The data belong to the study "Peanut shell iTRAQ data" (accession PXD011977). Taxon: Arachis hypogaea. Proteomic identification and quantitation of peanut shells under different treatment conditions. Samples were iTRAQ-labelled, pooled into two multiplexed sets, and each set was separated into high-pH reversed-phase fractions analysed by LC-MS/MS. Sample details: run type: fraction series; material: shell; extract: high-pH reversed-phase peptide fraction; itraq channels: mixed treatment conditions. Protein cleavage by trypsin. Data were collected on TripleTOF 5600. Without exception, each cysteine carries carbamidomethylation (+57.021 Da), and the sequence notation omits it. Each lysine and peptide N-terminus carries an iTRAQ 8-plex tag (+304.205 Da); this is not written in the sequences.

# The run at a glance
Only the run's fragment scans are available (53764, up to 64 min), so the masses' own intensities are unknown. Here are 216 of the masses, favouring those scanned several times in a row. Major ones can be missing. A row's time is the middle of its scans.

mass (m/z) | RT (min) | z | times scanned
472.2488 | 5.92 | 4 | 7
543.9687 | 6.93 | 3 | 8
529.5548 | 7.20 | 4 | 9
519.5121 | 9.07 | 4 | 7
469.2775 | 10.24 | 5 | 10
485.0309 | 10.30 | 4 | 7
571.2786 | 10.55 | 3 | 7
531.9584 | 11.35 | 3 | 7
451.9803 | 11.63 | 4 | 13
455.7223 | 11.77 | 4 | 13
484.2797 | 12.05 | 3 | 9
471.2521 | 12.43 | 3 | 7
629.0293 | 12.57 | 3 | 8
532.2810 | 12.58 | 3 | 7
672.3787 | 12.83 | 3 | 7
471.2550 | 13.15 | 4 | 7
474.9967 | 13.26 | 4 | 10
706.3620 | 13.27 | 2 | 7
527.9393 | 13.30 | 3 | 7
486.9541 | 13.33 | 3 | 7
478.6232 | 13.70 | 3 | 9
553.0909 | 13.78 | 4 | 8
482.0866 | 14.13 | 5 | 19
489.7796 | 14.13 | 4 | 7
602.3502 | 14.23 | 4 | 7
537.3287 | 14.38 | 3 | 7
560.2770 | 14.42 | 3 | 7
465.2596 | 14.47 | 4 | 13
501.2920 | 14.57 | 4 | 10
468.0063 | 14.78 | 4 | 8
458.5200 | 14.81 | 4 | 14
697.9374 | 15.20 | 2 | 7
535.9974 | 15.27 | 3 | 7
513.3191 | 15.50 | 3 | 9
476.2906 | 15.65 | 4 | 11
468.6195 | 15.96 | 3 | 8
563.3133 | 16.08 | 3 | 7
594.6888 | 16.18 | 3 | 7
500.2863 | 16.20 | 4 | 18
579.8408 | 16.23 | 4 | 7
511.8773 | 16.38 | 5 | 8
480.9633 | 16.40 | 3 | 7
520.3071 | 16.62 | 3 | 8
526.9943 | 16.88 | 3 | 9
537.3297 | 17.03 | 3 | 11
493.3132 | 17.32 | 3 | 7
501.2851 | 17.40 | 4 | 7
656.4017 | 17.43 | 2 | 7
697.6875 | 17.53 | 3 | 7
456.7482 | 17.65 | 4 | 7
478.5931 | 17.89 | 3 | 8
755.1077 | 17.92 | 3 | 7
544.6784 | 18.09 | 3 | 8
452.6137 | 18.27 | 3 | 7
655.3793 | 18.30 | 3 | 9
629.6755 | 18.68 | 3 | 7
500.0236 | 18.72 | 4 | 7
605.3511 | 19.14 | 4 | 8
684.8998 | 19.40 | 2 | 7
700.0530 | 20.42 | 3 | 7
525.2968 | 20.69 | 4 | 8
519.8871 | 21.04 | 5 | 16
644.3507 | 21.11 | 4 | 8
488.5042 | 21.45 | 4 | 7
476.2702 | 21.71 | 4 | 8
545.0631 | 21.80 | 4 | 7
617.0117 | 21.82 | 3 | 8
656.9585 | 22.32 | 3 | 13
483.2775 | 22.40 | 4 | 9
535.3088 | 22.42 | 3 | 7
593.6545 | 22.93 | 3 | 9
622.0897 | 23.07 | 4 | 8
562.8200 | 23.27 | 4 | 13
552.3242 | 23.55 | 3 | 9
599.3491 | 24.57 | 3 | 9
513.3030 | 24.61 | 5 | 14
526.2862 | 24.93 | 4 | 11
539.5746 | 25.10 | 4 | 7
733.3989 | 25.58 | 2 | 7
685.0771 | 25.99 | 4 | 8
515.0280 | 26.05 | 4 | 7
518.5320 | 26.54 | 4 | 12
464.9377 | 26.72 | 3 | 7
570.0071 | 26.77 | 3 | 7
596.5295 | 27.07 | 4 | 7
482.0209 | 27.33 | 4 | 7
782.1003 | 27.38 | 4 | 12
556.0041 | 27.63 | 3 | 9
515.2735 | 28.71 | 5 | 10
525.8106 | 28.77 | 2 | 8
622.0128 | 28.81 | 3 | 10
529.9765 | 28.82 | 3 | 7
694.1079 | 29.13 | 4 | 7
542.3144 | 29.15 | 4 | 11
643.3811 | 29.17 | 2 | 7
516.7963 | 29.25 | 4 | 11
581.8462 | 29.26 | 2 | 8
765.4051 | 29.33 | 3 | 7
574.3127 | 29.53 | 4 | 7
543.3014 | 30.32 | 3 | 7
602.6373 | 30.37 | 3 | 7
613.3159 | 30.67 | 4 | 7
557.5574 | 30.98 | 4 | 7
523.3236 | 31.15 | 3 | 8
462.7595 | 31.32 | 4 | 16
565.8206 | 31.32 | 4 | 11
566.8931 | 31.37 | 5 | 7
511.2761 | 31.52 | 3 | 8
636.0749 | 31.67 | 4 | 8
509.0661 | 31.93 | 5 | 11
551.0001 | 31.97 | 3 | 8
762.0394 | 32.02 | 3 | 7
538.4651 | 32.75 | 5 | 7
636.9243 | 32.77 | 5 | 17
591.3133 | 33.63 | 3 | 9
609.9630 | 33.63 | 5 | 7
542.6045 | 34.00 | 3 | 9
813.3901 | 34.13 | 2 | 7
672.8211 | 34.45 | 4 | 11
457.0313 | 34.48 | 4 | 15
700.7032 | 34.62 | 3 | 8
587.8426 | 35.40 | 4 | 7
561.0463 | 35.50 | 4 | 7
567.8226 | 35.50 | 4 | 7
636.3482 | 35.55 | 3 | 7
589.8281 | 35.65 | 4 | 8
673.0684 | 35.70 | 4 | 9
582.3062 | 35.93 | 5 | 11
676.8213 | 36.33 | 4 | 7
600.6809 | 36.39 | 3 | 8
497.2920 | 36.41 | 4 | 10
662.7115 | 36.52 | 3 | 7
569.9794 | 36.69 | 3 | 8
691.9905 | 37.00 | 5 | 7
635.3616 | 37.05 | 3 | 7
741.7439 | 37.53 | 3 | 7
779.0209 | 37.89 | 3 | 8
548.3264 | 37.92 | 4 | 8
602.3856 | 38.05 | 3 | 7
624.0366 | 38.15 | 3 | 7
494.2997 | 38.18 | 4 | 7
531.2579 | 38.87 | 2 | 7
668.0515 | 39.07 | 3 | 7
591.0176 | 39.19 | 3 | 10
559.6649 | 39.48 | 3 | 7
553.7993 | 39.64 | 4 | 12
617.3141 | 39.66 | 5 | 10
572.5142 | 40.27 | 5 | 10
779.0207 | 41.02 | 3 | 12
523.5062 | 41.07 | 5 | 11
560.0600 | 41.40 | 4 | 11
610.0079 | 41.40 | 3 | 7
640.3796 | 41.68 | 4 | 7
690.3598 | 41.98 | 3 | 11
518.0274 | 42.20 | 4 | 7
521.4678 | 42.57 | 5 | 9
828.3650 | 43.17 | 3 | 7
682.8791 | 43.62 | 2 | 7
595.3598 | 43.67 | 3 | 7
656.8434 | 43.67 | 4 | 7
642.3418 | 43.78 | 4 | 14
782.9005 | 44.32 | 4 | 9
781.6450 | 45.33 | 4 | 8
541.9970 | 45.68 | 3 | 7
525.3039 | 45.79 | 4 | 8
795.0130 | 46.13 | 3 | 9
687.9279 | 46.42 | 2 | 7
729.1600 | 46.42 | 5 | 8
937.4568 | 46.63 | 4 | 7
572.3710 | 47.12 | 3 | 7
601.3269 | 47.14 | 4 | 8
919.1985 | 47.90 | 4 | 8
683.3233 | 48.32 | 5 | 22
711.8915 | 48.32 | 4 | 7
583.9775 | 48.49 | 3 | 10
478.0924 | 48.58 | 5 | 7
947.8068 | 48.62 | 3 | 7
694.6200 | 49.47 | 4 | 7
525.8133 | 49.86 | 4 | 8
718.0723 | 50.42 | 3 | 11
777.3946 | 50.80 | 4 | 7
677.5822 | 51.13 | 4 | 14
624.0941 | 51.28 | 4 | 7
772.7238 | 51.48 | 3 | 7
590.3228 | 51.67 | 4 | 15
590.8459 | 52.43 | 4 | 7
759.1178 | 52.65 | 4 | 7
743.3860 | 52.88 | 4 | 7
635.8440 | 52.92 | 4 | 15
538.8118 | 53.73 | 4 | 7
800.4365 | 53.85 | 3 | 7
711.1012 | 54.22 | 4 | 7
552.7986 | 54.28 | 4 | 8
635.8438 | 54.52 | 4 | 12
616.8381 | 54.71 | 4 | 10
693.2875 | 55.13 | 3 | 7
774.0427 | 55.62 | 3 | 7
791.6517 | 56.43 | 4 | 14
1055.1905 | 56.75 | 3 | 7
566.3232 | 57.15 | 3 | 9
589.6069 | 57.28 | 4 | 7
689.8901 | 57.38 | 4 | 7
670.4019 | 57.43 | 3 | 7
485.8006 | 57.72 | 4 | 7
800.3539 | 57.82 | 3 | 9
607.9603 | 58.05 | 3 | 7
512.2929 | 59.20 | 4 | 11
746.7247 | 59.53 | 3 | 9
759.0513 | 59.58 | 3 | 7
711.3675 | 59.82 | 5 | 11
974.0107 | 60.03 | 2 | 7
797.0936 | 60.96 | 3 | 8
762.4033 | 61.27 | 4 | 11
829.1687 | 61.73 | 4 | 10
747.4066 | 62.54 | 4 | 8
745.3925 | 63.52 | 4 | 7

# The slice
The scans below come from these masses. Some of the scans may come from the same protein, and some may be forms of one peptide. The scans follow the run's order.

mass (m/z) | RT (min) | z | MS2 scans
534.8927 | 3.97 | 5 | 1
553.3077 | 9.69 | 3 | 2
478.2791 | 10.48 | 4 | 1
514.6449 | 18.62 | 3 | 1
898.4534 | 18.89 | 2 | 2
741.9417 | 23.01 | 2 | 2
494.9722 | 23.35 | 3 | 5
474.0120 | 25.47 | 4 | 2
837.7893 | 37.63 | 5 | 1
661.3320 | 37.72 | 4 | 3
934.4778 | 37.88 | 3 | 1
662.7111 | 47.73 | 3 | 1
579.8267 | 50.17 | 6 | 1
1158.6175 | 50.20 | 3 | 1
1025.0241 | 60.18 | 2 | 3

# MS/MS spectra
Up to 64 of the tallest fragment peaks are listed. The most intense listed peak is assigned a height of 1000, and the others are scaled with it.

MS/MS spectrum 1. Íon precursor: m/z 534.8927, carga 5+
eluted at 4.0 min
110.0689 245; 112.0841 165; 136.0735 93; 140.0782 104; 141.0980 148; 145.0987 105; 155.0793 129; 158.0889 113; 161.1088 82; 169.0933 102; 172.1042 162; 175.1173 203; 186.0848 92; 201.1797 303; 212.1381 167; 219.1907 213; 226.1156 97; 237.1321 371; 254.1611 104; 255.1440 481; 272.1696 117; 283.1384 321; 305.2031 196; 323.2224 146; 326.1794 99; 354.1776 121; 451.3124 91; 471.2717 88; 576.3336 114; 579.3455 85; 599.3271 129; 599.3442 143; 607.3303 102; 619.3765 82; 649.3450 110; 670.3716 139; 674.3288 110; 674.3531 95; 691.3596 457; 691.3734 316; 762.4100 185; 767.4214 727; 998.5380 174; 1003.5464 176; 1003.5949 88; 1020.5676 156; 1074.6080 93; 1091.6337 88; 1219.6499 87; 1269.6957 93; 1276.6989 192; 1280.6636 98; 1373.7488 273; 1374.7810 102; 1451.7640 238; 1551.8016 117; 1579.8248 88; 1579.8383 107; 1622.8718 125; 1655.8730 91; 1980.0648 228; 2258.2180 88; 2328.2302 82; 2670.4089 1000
Candidate peptides:
#1 RDDAPRPGQPGQAPRPAGAGAAPR	99%
Source protein: Myb/SANT-like domain-containing protein (Ahy_A10g048735, A0A445B5R6)
Peak identities:
m/z 175.1173: y(1)
m/z 254.1611: y(2)-H2O
m/z 255.1440: y(2)-NH3
m/z 272.1696: y(2)
m/z 283.1384: PGQ internal
m/z 326.1794: y(3)-NH3
m/z 354.1776: PGQA internal
m/z 471.2717: y(5)
m/z 576.3336: b(2)
m/z 599.3271: y(7)
m/z 607.3303: PGQAPR internal
m/z 649.3450: b(9)^2
m/z 670.3716: y(8)
m/z 674.3531: b(3)-NH3
m/z 691.3734: b(3)
m/z 762.4100: b(4)
m/z 767.4214: y(9)
m/z 998.5380: b(6)-NH3
m/z 1003.5464: y(11)-NH3
m/z 1020.5676: y(11)
m/z 1219.6499: y(13)
m/z 1276.6989: y(14)
m/z 1280.6636: b(9)-NH3
m/z 1373.7488: y(15)
m/z 1451.7640: b(11)
m/z 1579.8248: b(12)
m/z 1655.8730: y(18)
m/z 1980.0648: y(21)
m/z 2328.2302: b(21)
m/z 2670.4089: prec

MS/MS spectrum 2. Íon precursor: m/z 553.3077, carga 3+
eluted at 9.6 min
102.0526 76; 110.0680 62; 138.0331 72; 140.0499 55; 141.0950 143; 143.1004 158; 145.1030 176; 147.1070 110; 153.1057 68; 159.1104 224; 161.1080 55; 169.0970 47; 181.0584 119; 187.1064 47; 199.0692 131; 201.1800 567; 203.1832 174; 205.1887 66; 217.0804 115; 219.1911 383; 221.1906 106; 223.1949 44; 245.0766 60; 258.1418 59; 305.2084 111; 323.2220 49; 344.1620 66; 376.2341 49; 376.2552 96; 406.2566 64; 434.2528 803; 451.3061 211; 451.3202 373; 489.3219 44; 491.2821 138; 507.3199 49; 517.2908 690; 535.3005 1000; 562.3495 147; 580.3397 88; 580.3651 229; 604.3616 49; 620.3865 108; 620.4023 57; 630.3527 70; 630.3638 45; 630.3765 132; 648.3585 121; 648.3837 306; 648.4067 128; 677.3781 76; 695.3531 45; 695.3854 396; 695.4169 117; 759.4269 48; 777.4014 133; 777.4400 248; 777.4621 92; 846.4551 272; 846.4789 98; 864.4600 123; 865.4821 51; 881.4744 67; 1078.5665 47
Candidate peptides:
#1 ETIESVDEK	99%
Source protein: Bet v I/Major latex protein domain-containing protein (Ahy_B08g090119, A0A444XZK9)
Peak identities:
m/z 169.0970: SV-H2O internal
m/z 187.1064: SV internal
m/z 199.0692: ES-H2O internal
m/z 217.0804: ES internal
m/z 245.0766: DE internal
m/z 406.2566: a(1)
m/z 434.2528: b(1)
m/z 451.3202: y(1)
m/z 517.2908: b(2)-H2O
m/z 535.3005: b(2)
m/z 562.3495: y(2)-H2O
m/z 580.3651: y(2)
m/z 620.3865: a(3)
m/z 630.3765: b(3)-H2O
m/z 648.3837: b(3)
m/z 677.3781: y(3)-H2O
m/z 695.3854: y(3)
m/z 759.4269: b(4)-H2O
m/z 777.4400: b(4)
m/z 846.4551: b(5)-H2O
m/z 864.4600: b(5)
m/z 881.4744: y(5)
m/z 1078.5665: b(7)

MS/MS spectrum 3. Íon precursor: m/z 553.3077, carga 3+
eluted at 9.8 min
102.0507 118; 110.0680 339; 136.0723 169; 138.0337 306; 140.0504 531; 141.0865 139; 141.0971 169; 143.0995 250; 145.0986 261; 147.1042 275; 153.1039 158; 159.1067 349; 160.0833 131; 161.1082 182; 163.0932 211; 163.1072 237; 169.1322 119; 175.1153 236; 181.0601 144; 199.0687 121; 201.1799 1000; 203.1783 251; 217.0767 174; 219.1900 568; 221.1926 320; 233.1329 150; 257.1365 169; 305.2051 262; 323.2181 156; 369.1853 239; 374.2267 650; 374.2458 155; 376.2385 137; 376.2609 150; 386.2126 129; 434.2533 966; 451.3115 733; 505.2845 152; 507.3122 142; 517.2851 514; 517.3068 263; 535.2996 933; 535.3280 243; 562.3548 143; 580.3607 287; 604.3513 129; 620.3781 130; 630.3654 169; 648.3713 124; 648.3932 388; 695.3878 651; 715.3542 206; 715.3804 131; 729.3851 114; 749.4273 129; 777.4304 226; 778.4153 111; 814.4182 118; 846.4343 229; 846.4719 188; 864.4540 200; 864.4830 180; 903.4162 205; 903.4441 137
Same precursor as scan 2 and at about the same time. The peaks in common include scan 2's b(1), b(2), b(3), b(4), b(5), y(1), y(2) and y(3).
Candidate peptides:
#1 ETIESVDEK	99%
Source protein: Bet v I/Major latex protein domain-containing protein (Ahy_B08g090119, A0A444XZK9)
Peak identities:
m/z 434.2533: b(1)
m/z 451.3115: y(1)
m/z 507.3122: a(2)
m/z 517.2851: b(2)-H2O
m/z 535.2996: b(2)
m/z 562.3548: y(2)-H2O
m/z 580.3607: y(2)
m/z 630.3654: b(3)-H2O
m/z 648.3932: b(3)
m/z 695.3878: y(3)
m/z 777.4304: b(4)
m/z 846.4343: b(5)-H2O
m/z 864.4540: b(5)

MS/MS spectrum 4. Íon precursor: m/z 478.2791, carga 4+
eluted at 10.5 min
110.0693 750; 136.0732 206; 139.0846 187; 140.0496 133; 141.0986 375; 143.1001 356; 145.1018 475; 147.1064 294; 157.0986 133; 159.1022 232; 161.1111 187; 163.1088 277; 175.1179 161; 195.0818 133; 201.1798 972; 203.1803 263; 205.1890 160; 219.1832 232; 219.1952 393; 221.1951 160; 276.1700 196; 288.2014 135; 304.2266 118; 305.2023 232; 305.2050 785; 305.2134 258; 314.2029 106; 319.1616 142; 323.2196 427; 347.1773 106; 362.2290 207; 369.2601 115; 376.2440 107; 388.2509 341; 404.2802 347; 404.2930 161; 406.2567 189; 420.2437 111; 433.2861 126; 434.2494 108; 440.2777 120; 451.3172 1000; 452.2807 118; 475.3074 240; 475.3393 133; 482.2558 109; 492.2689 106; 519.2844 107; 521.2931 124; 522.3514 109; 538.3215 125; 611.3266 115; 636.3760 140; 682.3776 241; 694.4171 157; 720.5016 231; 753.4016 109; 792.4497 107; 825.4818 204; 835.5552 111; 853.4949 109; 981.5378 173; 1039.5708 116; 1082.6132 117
Candidate peptides: no peptide assigned

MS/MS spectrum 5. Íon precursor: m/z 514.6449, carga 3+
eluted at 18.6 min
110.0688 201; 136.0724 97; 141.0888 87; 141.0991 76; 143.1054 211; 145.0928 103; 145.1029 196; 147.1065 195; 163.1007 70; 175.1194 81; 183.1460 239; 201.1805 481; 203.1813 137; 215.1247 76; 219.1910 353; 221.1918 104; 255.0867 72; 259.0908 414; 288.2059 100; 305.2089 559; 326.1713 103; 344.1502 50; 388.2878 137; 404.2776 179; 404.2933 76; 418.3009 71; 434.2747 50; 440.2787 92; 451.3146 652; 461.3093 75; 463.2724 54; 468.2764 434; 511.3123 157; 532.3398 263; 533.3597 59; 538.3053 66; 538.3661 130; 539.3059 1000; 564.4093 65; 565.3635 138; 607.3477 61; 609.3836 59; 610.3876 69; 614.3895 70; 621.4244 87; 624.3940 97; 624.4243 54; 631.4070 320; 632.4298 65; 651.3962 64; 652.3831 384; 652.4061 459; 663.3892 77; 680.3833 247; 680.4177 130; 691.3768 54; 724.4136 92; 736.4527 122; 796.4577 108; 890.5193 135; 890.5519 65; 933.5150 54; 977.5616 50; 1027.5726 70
Candidate peptides:
#1 YALPIDNK	98%
Source protein: peptidylprolyl isomerase (Ahy_B05g075808, A0A444Z235)
Peak identities:
m/z 326.1713: PID internal
m/z 440.2787: a(1)
m/z 451.3146: y(1)
m/z 468.2764: b(1)
m/z 511.3123: a(2)
m/z 539.3059: b(2)
m/z 565.3635: y(2)
m/z 624.3940: a(3)
m/z 652.4061: b(3)
m/z 680.3833: y(3)
m/z 890.5193: y(5)
m/z 977.5616: b(6)

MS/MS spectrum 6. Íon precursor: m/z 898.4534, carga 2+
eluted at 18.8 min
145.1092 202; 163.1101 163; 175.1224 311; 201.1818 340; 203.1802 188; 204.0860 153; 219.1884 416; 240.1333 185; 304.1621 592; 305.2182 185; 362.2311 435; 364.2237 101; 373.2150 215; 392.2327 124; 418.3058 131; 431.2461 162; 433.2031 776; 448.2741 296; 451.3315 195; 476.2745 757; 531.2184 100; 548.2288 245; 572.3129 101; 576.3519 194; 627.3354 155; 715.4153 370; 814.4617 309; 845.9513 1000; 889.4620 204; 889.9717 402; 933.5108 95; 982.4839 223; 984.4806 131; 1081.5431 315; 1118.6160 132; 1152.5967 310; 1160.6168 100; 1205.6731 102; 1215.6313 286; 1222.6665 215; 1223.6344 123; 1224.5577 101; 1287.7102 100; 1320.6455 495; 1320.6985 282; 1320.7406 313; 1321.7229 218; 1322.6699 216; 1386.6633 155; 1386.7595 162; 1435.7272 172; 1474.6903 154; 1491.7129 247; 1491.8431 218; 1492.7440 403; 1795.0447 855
Candidate peptides: none found

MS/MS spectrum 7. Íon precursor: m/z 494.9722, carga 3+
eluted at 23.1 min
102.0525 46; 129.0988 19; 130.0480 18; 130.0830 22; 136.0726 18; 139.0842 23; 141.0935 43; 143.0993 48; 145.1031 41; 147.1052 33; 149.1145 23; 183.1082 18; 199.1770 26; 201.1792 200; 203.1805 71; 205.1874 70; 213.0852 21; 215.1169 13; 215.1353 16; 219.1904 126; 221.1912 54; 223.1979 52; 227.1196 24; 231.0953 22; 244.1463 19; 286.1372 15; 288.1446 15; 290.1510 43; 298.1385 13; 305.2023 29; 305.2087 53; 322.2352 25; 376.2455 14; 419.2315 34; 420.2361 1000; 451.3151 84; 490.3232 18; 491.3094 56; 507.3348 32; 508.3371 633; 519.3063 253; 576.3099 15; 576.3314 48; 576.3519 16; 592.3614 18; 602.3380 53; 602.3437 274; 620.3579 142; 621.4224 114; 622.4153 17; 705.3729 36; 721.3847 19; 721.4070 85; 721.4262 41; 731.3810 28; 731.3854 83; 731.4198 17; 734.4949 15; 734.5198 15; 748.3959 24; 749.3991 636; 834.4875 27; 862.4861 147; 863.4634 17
Candidate peptides:
#1 DVTELIGK	99%
Source protein: Cysteine synthase (Ahy_A09g044323, A0A445BK32)
Peak identities:
m/z 213.0852: TE-H2O internal
m/z 231.0953: TE internal
m/z 420.2361: b(1)
m/z 451.3151: y(1)
m/z 491.3094: a(2)
m/z 508.3371: y(2)
m/z 519.3063: b(2)
m/z 592.3614: a(3)
m/z 602.3437: b(3)-H2O
m/z 620.3579: b(3)
m/z 621.4224: y(3)
m/z 721.4070: a(4)
m/z 731.3854: b(4)-H2O
m/z 734.5198: y(4)
m/z 749.3991: b(4)
m/z 834.4875: a(5)
m/z 862.4861: b(5)

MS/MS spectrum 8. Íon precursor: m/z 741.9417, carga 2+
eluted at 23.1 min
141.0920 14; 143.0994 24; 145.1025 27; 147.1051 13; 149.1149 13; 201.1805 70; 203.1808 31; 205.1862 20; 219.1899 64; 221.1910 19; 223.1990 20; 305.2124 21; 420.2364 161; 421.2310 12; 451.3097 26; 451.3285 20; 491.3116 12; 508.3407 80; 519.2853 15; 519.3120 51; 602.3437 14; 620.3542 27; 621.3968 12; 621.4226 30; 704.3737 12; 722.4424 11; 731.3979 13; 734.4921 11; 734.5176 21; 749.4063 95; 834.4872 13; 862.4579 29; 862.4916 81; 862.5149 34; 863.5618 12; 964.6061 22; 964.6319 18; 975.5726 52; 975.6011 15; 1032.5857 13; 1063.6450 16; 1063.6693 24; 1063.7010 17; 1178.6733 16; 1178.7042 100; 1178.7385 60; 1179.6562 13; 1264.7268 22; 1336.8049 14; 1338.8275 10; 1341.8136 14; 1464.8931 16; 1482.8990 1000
Same neutral mass as scan 7, at another charge and at about the same time. The peaks in common include scan 7's b(2), b(3), b(4), b(5), y(1), y(2), y(3) and y(4).
Candidate peptides:
#1 DVTELIGK	99%
Source protein: Cysteine synthase (Ahy_A09g044323, A0A445BK32)
Peak identities:
m/z 305.2124: cleaved tag
m/z 420.2364: b(1)
m/z 451.3097: y(1)
m/z 491.3116: a(2)
m/z 508.3407: y(2)
m/z 519.3120: b(2)
m/z 602.3437: b(3)-H2O
m/z 620.3542: b(3)
m/z 621.4226: y(3)
m/z 731.3979: b(4)-H2O
m/z 734.5176: y(4)
m/z 749.4063: b(4)
m/z 834.4872: a(5)
m/z 862.4916: b(5)
m/z 863.5618: y(5)
m/z 964.6061: y(6)
m/z 975.5726: b(6)
m/z 1032.5857: b(7)
m/z 1063.6693: y(7)
m/z 1482.8990: prec

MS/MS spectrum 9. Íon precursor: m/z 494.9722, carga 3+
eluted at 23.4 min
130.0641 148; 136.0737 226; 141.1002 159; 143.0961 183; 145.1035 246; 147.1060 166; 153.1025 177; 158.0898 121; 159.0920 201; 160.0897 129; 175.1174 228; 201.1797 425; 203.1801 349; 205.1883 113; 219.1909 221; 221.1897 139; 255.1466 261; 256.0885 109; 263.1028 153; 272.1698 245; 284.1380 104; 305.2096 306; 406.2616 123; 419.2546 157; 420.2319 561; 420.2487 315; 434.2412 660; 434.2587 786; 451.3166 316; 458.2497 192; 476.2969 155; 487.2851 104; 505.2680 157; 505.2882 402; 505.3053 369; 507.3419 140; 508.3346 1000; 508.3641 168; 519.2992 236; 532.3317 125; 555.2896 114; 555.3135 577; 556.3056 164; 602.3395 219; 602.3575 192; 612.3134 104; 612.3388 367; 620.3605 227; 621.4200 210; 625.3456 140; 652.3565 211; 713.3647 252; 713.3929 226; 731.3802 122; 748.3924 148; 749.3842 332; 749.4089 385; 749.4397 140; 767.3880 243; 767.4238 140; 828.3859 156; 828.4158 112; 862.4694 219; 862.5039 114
Same precursor as scan 7 and at about the same time. The peaks in common include scan 7's b(1), b(2), b(3), b(4), b(5), y(1), y(2) and y(3).
Candidate peptides:
#1 DVTELIGK	99%
Source protein: Cysteine synthase (Ahy_A09g044323, A0A445BK32)
Peak identities:
m/z 305.2096: cleaved tag
m/z 420.2319: b(1)
m/z 451.3166: y(1)
m/z 508.3346: y(2)
m/z 519.2992: b(2)
m/z 532.3317: y(7)^2
m/z 602.3395: b(3)-H2O
m/z 620.3605: b(3)
m/z 621.4200: y(3)
m/z 731.3802: b(4)-H2O
m/z 749.4089: b(4)
m/z 862.4694: b(5)

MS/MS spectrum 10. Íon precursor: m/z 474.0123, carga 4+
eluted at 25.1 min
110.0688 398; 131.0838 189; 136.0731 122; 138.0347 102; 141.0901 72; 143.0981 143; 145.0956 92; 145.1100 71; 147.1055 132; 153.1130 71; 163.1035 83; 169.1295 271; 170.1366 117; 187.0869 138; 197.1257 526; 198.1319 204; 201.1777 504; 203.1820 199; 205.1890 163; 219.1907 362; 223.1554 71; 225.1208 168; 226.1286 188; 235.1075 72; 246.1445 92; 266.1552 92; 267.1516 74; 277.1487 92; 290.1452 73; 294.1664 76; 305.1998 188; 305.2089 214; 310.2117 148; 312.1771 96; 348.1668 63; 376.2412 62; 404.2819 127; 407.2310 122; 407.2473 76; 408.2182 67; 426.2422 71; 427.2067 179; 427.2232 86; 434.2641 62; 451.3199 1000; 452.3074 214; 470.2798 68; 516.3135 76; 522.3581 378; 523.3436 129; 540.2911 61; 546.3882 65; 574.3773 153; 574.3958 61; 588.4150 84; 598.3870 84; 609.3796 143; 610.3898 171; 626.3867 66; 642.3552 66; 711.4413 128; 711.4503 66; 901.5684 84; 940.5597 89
Candidate peptides:
#1 IGVHLDLDDAIHRD	65%
Source protein: Calcium uniporter protein C-terminal domain-containing protein (Ahy_B01g051556, A0A445AM85), if the peptide is right
Peak identities:
m/z 110.0688: imm. H
m/z 290.1452: y(2)
m/z 427.2067: y(3)
m/z 470.2798: b(6)^2
m/z 540.2911: y(4)
m/z 546.3882: a(3)
m/z 574.3958: b(3)
m/z 711.4413: b(4)

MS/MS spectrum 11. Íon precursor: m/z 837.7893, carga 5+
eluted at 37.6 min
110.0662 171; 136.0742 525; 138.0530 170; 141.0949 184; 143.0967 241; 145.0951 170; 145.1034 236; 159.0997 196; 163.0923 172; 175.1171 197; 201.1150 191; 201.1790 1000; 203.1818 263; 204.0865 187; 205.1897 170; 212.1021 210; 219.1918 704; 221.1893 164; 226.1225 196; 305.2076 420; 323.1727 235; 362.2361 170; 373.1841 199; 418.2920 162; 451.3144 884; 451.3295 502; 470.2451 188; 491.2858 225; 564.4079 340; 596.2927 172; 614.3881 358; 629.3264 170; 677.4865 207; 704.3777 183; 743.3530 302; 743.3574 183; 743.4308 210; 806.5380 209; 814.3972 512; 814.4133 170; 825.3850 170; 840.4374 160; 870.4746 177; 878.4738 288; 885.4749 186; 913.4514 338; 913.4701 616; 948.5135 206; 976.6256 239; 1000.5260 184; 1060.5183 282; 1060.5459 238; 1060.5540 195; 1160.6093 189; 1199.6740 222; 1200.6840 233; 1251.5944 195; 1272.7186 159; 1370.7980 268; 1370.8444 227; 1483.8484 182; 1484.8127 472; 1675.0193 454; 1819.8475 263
Candidate peptides:
#1 GEHDAVFMSGSGSTIVGVGSADPPQFVYDDDEYK	90%
Source protein: 4-(cytidine 5'-diphospho)-2-C-methyl-D-erythritol kinase (Ahy_A08g037851, A0A445BS37)
Peak identities:
m/z 136.0742: imm. Y
m/z 323.1727: PPQ internal
m/z 362.2361: b(1)
m/z 451.3144: y(1)
m/z 491.2858: b(2)
m/z 596.2927: b(8)^2
m/z 614.3881: y(2)
m/z 743.3574: b(4)
m/z 743.4308: y(3)
m/z 814.3972: b(5)
m/z 825.3850: b(14)-H2O^2
m/z 840.4374: y(4)-H2O
m/z 885.4749: a(6)
m/z 913.4701: b(6)
m/z 1060.5459: b(7)
m/z 1819.8475: y(12)

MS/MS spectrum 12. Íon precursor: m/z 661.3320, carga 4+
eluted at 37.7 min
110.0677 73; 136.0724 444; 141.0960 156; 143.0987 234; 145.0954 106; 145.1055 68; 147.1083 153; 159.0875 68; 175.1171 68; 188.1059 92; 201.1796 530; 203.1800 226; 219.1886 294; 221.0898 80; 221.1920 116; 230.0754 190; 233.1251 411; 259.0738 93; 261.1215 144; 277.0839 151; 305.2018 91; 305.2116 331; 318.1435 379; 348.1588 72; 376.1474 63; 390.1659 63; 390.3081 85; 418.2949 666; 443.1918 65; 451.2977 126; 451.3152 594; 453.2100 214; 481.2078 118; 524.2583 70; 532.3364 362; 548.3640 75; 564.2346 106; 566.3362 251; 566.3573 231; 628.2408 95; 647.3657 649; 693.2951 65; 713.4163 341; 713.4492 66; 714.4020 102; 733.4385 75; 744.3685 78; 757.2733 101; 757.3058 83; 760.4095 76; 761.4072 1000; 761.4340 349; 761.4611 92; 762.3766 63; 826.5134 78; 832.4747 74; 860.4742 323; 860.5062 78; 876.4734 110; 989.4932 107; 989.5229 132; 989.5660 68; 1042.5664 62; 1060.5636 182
Candidate peptides:
#1 INDNVEAPYGYM(+15.99)ELFDK	95%
#2 INDNVEAPYGYMELYDK	5%
The fragments do not clearly separate these candidates.
Source protein: Bet v I/Major latex protein domain-containing protein (Ahy_B08g090119, A0A444XZK9)
Peak identities, assuming the first:
m/z 221.0898: YG internal
m/z 230.0754: ND internal
m/z 259.0738: M(+15.99)E-H2O internal
m/z 261.1215: PY internal
m/z 277.0839: M(+15.99)E internal
m/z 305.2116: cleaved tag
m/z 318.1435: PYG internal
m/z 390.1659: M(+15.99)EL internal
m/z 390.3081: a(1)
m/z 418.2949: b(1)
m/z 451.3152: y(1)
m/z 481.2078: PYGY internal
m/z 532.3364: b(2)
m/z 566.3362: y(2)
m/z 628.2408: PYGYM(+15.99) internal
m/z 647.3657: b(3)
m/z 713.4163: y(3)
m/z 744.3685: b(4)-NH3
m/z 761.4072: b(4)
m/z 826.5134: y(4)
m/z 832.4747: a(5)
m/z 860.4742: b(5)
m/z 989.4932: y(14)-H2O^2
m/z 989.5229: b(6)
m/z 1042.5664: b(7)-H2O
m/z 1060.5636: b(7)

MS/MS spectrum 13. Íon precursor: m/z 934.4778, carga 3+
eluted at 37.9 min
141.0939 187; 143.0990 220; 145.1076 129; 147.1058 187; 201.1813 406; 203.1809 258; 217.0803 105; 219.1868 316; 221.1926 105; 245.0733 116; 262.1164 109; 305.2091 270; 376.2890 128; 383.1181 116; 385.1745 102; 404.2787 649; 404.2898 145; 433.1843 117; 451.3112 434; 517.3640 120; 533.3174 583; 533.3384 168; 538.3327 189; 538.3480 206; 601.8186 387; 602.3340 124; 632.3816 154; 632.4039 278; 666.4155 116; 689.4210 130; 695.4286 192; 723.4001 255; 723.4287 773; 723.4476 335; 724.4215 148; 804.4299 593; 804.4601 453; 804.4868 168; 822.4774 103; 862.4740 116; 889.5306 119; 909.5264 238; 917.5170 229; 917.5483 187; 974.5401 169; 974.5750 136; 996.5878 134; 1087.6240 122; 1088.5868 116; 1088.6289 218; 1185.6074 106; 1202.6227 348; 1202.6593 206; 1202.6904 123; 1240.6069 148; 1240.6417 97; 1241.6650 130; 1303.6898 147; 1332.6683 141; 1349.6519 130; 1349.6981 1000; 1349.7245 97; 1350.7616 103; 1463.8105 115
Candidate peptides:
#1 VEVGDLGNNFLVDESSVGQSK	99%
Source protein: NEDD8-activating enzyme E1 regulatory subunit (Ahy_A03g015652, A0A445E0V9)
Peak identities:
m/z 217.0803: ES internal
m/z 245.0733: DE internal
m/z 262.1164: NF internal
m/z 305.2091: cleaved tag
m/z 376.2890: a(1)
m/z 404.2787: b(1)
m/z 433.1843: GNNF internal
m/z 451.3112: y(1)
m/z 533.3174: b(2)
m/z 538.3480: y(2)
m/z 632.3816: b(3)
m/z 666.4155: y(3)
m/z 689.4210: b(4)
m/z 723.4287: y(4)
m/z 804.4299: b(5)
m/z 804.4868: y(5)-H2O
m/z 889.5306: a(6)
m/z 909.5264: y(6)
m/z 917.5170: b(6)
m/z 974.5401: b(7)
m/z 1088.5868: b(8)
m/z 1185.6074: b(9)-NH3
m/z 1202.6227: b(9)
m/z 1240.6417: y(9)
m/z 1332.6683: b(10)-NH3
m/z 1349.6981: b(10)

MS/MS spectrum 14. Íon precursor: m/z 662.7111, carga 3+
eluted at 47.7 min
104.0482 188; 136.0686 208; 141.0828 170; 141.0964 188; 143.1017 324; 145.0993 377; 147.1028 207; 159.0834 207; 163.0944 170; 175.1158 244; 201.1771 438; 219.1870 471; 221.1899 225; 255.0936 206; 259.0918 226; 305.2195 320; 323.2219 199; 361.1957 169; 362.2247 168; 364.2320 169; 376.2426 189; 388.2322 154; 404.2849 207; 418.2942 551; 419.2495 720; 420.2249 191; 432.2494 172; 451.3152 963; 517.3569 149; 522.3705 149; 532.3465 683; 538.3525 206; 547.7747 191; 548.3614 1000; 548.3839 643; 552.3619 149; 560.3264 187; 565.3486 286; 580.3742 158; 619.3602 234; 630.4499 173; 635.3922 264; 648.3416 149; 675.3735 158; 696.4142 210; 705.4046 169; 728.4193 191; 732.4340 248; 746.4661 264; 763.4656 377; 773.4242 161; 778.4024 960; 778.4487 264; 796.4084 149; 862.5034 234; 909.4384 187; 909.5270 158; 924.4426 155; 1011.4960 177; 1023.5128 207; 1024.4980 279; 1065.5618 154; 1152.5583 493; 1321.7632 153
Candidate peptides: none found

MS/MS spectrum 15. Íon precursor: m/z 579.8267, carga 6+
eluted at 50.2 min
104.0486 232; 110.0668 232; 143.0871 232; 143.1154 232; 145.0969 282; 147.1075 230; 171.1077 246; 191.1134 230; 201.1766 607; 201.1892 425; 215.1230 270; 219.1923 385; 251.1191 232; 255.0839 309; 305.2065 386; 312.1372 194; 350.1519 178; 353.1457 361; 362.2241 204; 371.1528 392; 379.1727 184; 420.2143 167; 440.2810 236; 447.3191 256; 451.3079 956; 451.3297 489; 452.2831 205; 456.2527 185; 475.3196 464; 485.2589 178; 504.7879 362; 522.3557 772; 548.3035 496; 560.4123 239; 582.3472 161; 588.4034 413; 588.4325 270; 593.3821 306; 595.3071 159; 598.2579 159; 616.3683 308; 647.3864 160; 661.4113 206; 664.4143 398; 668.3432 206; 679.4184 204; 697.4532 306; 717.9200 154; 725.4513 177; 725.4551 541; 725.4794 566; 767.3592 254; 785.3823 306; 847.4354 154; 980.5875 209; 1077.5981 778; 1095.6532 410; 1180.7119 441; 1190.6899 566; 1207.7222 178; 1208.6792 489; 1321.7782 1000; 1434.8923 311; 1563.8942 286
Candidate peptides:
#1 GLIHPGESILIEPTSGNTGIGLAFMAAAK	90%
Source protein: Cysteine synthase (Ahy_A09g044323, A0A445BK32)
Peak identities:
m/z 350.1519: AFM internal
m/z 371.1528: PGES internal
m/z 447.3191: a(2)
m/z 451.3079: y(1)
m/z 475.3196: b(2)
m/z 504.7879: b(7)^2
m/z 522.3557: y(2)
m/z 548.3035: b(8)^2
m/z 560.4123: a(3)
m/z 588.4034: b(3)
m/z 593.3821: y(3)
m/z 647.3864: y(4)-NH3
m/z 664.4143: y(4)
m/z 717.9200: b(11)^2
m/z 725.4551: b(4)
m/z 1077.5981: b(8)-H2O
m/z 1190.6899: b(9)-H2O
m/z 1208.6792: b(9)
m/z 1321.7782: b(10)
m/z 1563.8942: b(12)

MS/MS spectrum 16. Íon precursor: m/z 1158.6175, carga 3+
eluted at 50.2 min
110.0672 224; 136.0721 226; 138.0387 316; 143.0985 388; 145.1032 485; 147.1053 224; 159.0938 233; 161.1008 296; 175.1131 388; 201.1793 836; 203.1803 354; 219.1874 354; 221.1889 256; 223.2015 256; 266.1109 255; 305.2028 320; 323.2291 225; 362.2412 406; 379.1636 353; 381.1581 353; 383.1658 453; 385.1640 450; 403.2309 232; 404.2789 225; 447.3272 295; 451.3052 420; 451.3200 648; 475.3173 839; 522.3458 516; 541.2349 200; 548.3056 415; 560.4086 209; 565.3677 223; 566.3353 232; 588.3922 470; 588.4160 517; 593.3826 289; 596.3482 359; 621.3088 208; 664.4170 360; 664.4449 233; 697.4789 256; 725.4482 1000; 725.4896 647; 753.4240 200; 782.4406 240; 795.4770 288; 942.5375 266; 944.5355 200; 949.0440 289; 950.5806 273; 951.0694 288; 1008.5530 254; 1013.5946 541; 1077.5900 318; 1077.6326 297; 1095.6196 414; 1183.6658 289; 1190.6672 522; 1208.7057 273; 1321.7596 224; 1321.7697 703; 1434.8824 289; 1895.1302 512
Same neutral mass as scan 15, in a different charge state and at about the same time. The peaks in common include scan 15's b(3), b(4), b(8)^2, b(9), b(10), y(2), y(3) and y(4).
Candidate peptides:
#1 GLIHPGESILIEPTSGNTGIGLAFMAAAK	99%
Source protein: Cysteine synthase (Ahy_A09g044323, A0A445BK32)
Peak identities:
m/z 362.2412: b(1)
m/z 447.3272: a(2)
m/z 451.3200: y(1)
m/z 475.3173: b(2)
m/z 522.3458: y(2)
m/z 548.3056: b(8)^2
m/z 560.4086: a(3)
m/z 588.3922: b(3)
m/z 593.3826: y(3)
m/z 664.4170: y(4)
m/z 725.4482: b(4)
m/z 782.4406: b(12)^2
m/z 795.4770: y(5)
m/z 942.5375: y(6)
m/z 944.5355: b(16)-H2O^2
m/z 1013.5946: y(7)
m/z 1077.5900: b(8)-H2O
m/z 1095.6196: b(8)
m/z 1183.6658: y(9)
m/z 1190.6672: b(9)-H2O
m/z 1208.7057: b(9)
m/z 1321.7697: b(10)
m/z 1434.8824: b(11)

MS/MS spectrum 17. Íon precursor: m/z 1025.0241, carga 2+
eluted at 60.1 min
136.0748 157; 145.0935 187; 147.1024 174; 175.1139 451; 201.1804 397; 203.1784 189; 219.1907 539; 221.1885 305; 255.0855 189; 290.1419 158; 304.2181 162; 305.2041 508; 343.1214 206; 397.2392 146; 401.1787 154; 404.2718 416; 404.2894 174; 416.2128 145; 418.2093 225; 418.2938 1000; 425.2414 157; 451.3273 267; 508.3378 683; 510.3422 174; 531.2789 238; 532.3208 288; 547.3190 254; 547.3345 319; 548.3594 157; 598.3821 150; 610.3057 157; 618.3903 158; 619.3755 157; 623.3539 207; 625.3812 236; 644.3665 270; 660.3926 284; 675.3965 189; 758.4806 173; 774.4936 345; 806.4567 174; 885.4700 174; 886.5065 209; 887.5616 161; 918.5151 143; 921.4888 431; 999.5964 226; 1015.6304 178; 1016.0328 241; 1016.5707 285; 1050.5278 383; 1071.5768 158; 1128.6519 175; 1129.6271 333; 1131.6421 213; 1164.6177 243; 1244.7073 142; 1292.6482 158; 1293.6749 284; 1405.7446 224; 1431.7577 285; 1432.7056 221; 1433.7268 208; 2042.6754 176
Candidate peptides:
#1 LEAGMDELELIIQDR	99%
Source protein: peptidylprolyl isomerase (Ahy_B05g075808, A0A444Z235)
Peak identities:
m/z 290.1419: y(2)
m/z 401.1787: y(3)-NH3
m/z 418.2093: y(3)
m/z 418.2938: b(1)
m/z 531.2789: y(4)
m/z 547.3345: b(2)
m/z 644.3665: y(5)
m/z 675.3965: b(4)
m/z 886.5065: y(7)
m/z 999.5964: y(8)
m/z 1016.0328: prec-H2O^2
m/z 1050.5278: b(7)
m/z 1292.6482: b(9)
m/z 1405.7446: b(10)

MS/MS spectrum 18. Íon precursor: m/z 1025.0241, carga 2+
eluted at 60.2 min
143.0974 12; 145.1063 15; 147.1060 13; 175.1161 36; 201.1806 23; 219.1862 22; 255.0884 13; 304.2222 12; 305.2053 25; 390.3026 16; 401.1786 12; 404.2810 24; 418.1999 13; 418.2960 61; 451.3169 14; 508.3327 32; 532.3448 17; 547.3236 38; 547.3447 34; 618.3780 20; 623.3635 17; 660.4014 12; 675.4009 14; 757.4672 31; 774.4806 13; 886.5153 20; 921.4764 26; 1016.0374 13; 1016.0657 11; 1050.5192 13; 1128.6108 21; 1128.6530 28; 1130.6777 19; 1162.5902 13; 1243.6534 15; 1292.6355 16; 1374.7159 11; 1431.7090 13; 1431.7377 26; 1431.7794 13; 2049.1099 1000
Same precursor as scan 17 and at about the same time. Recurring here: that scan's b(1), b(2), b(4), b(7), b(9), y(3) and y(7).
Candidate peptides:
#1 LEAGMDELELIIQDR	99%
Source protein: peptidylprolyl isomerase (Ahy_B05g075808, A0A444Z235)
Peak identities:
m/z 175.1161: y(1)
m/z 390.3026: a(1)
m/z 401.1786: y(3)-NH3
m/z 418.1999: y(3)
m/z 418.2960: b(1)
m/z 547.3447: b(2)
m/z 618.3780: b(3)
m/z 675.4009: b(4)
m/z 757.4672: y(6)
m/z 886.5153: y(7)
m/z 921.4764: b(6)
m/z 1016.0374: prec-H2O^2
m/z 1050.5192: b(7)
m/z 1128.6108: y(9)
m/z 1243.6534: y(10)
m/z 1292.6355: b(9)
m/z 1374.7159: y(11)
m/z 1431.7090: y(12)

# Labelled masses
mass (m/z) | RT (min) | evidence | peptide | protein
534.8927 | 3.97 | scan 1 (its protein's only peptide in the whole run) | RDDAPRPGQPGQAPRPAGAGAAPR | Myb/SANT-like domain-containing protein (A0A445B5R6) (rests on one peptide)
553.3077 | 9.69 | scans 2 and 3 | ETIESVDEK | Bet v I/Major latex protein domain-containing protein (A0A444XZK9)
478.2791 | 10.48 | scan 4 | unknown | -
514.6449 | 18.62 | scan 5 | YALPIDNK | peptidylprolyl isomerase (A0A444Z235)
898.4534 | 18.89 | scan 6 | unknown | -
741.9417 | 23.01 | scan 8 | DVTELIGK | Cysteine synthase (A0A445BK32)
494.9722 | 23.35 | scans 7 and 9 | DVTELIGK | Cysteine synthase (A0A445BK32)
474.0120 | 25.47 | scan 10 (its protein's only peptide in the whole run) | IGVHLDLDDAIHRD (uncertain) | Calcium uniporter protein C-terminal domain-containing protein (A0A445AM85), if the peptide is right (rests on one peptide)
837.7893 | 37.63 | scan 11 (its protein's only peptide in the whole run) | GEHDAVFMSGSGSTIVGVGSADPPQFVYDDDEYK | 4-(cytidine 5'-diphospho)-2-C-methyl-D-erythritol kinase (A0A445BS37) (rests on one peptide)
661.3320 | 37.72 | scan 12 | INDNVEAPYGYM(+15.99)ELFDK | Bet v I/Major latex protein domain-containing protein (A0A444XZK9)
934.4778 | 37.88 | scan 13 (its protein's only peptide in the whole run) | VEVGDLGNNFLVDESSVGQSK | NEDD8-activating enzyme E1 regulatory subunit (A0A445E0V9) (rests on one peptide)
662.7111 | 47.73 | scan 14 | unknown | -
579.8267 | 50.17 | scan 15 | GLIHPGESILIEPTSGNTGIGLAFMAAAK | Cysteine synthase (A0A445BK32)
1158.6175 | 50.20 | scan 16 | GLIHPGESILIEPTSGNTGIGLAFMAAAK | Cysteine synthase (A0A445BK32)
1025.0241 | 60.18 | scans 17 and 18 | LEAGMDELELIIQDR | peptidylprolyl isomerase (A0A444Z235)

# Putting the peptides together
- Scans 2, 3 and 12: 2 peptides of Bet v I/Major latex protein domain-containing protein (Ahy_B08g090119, A0A444XZK9). These scans cover residues 72-80 and 125-141 of its 153 residues.
- Scans 5, 17 and 18: 2 peptides of peptidylprolyl isomerase (Ahy_B05g075808, A0A444Z235). These scans cover residues 175-182 and 246-260 of its 537 residues.
- Scans 7, 8, 9, 15 and 16: 2 peptides of Cysteine synthase (Ahy_A09g044323, A0A445BK32). These scans cover residues 11-18 and 64-92 of its 325 residues.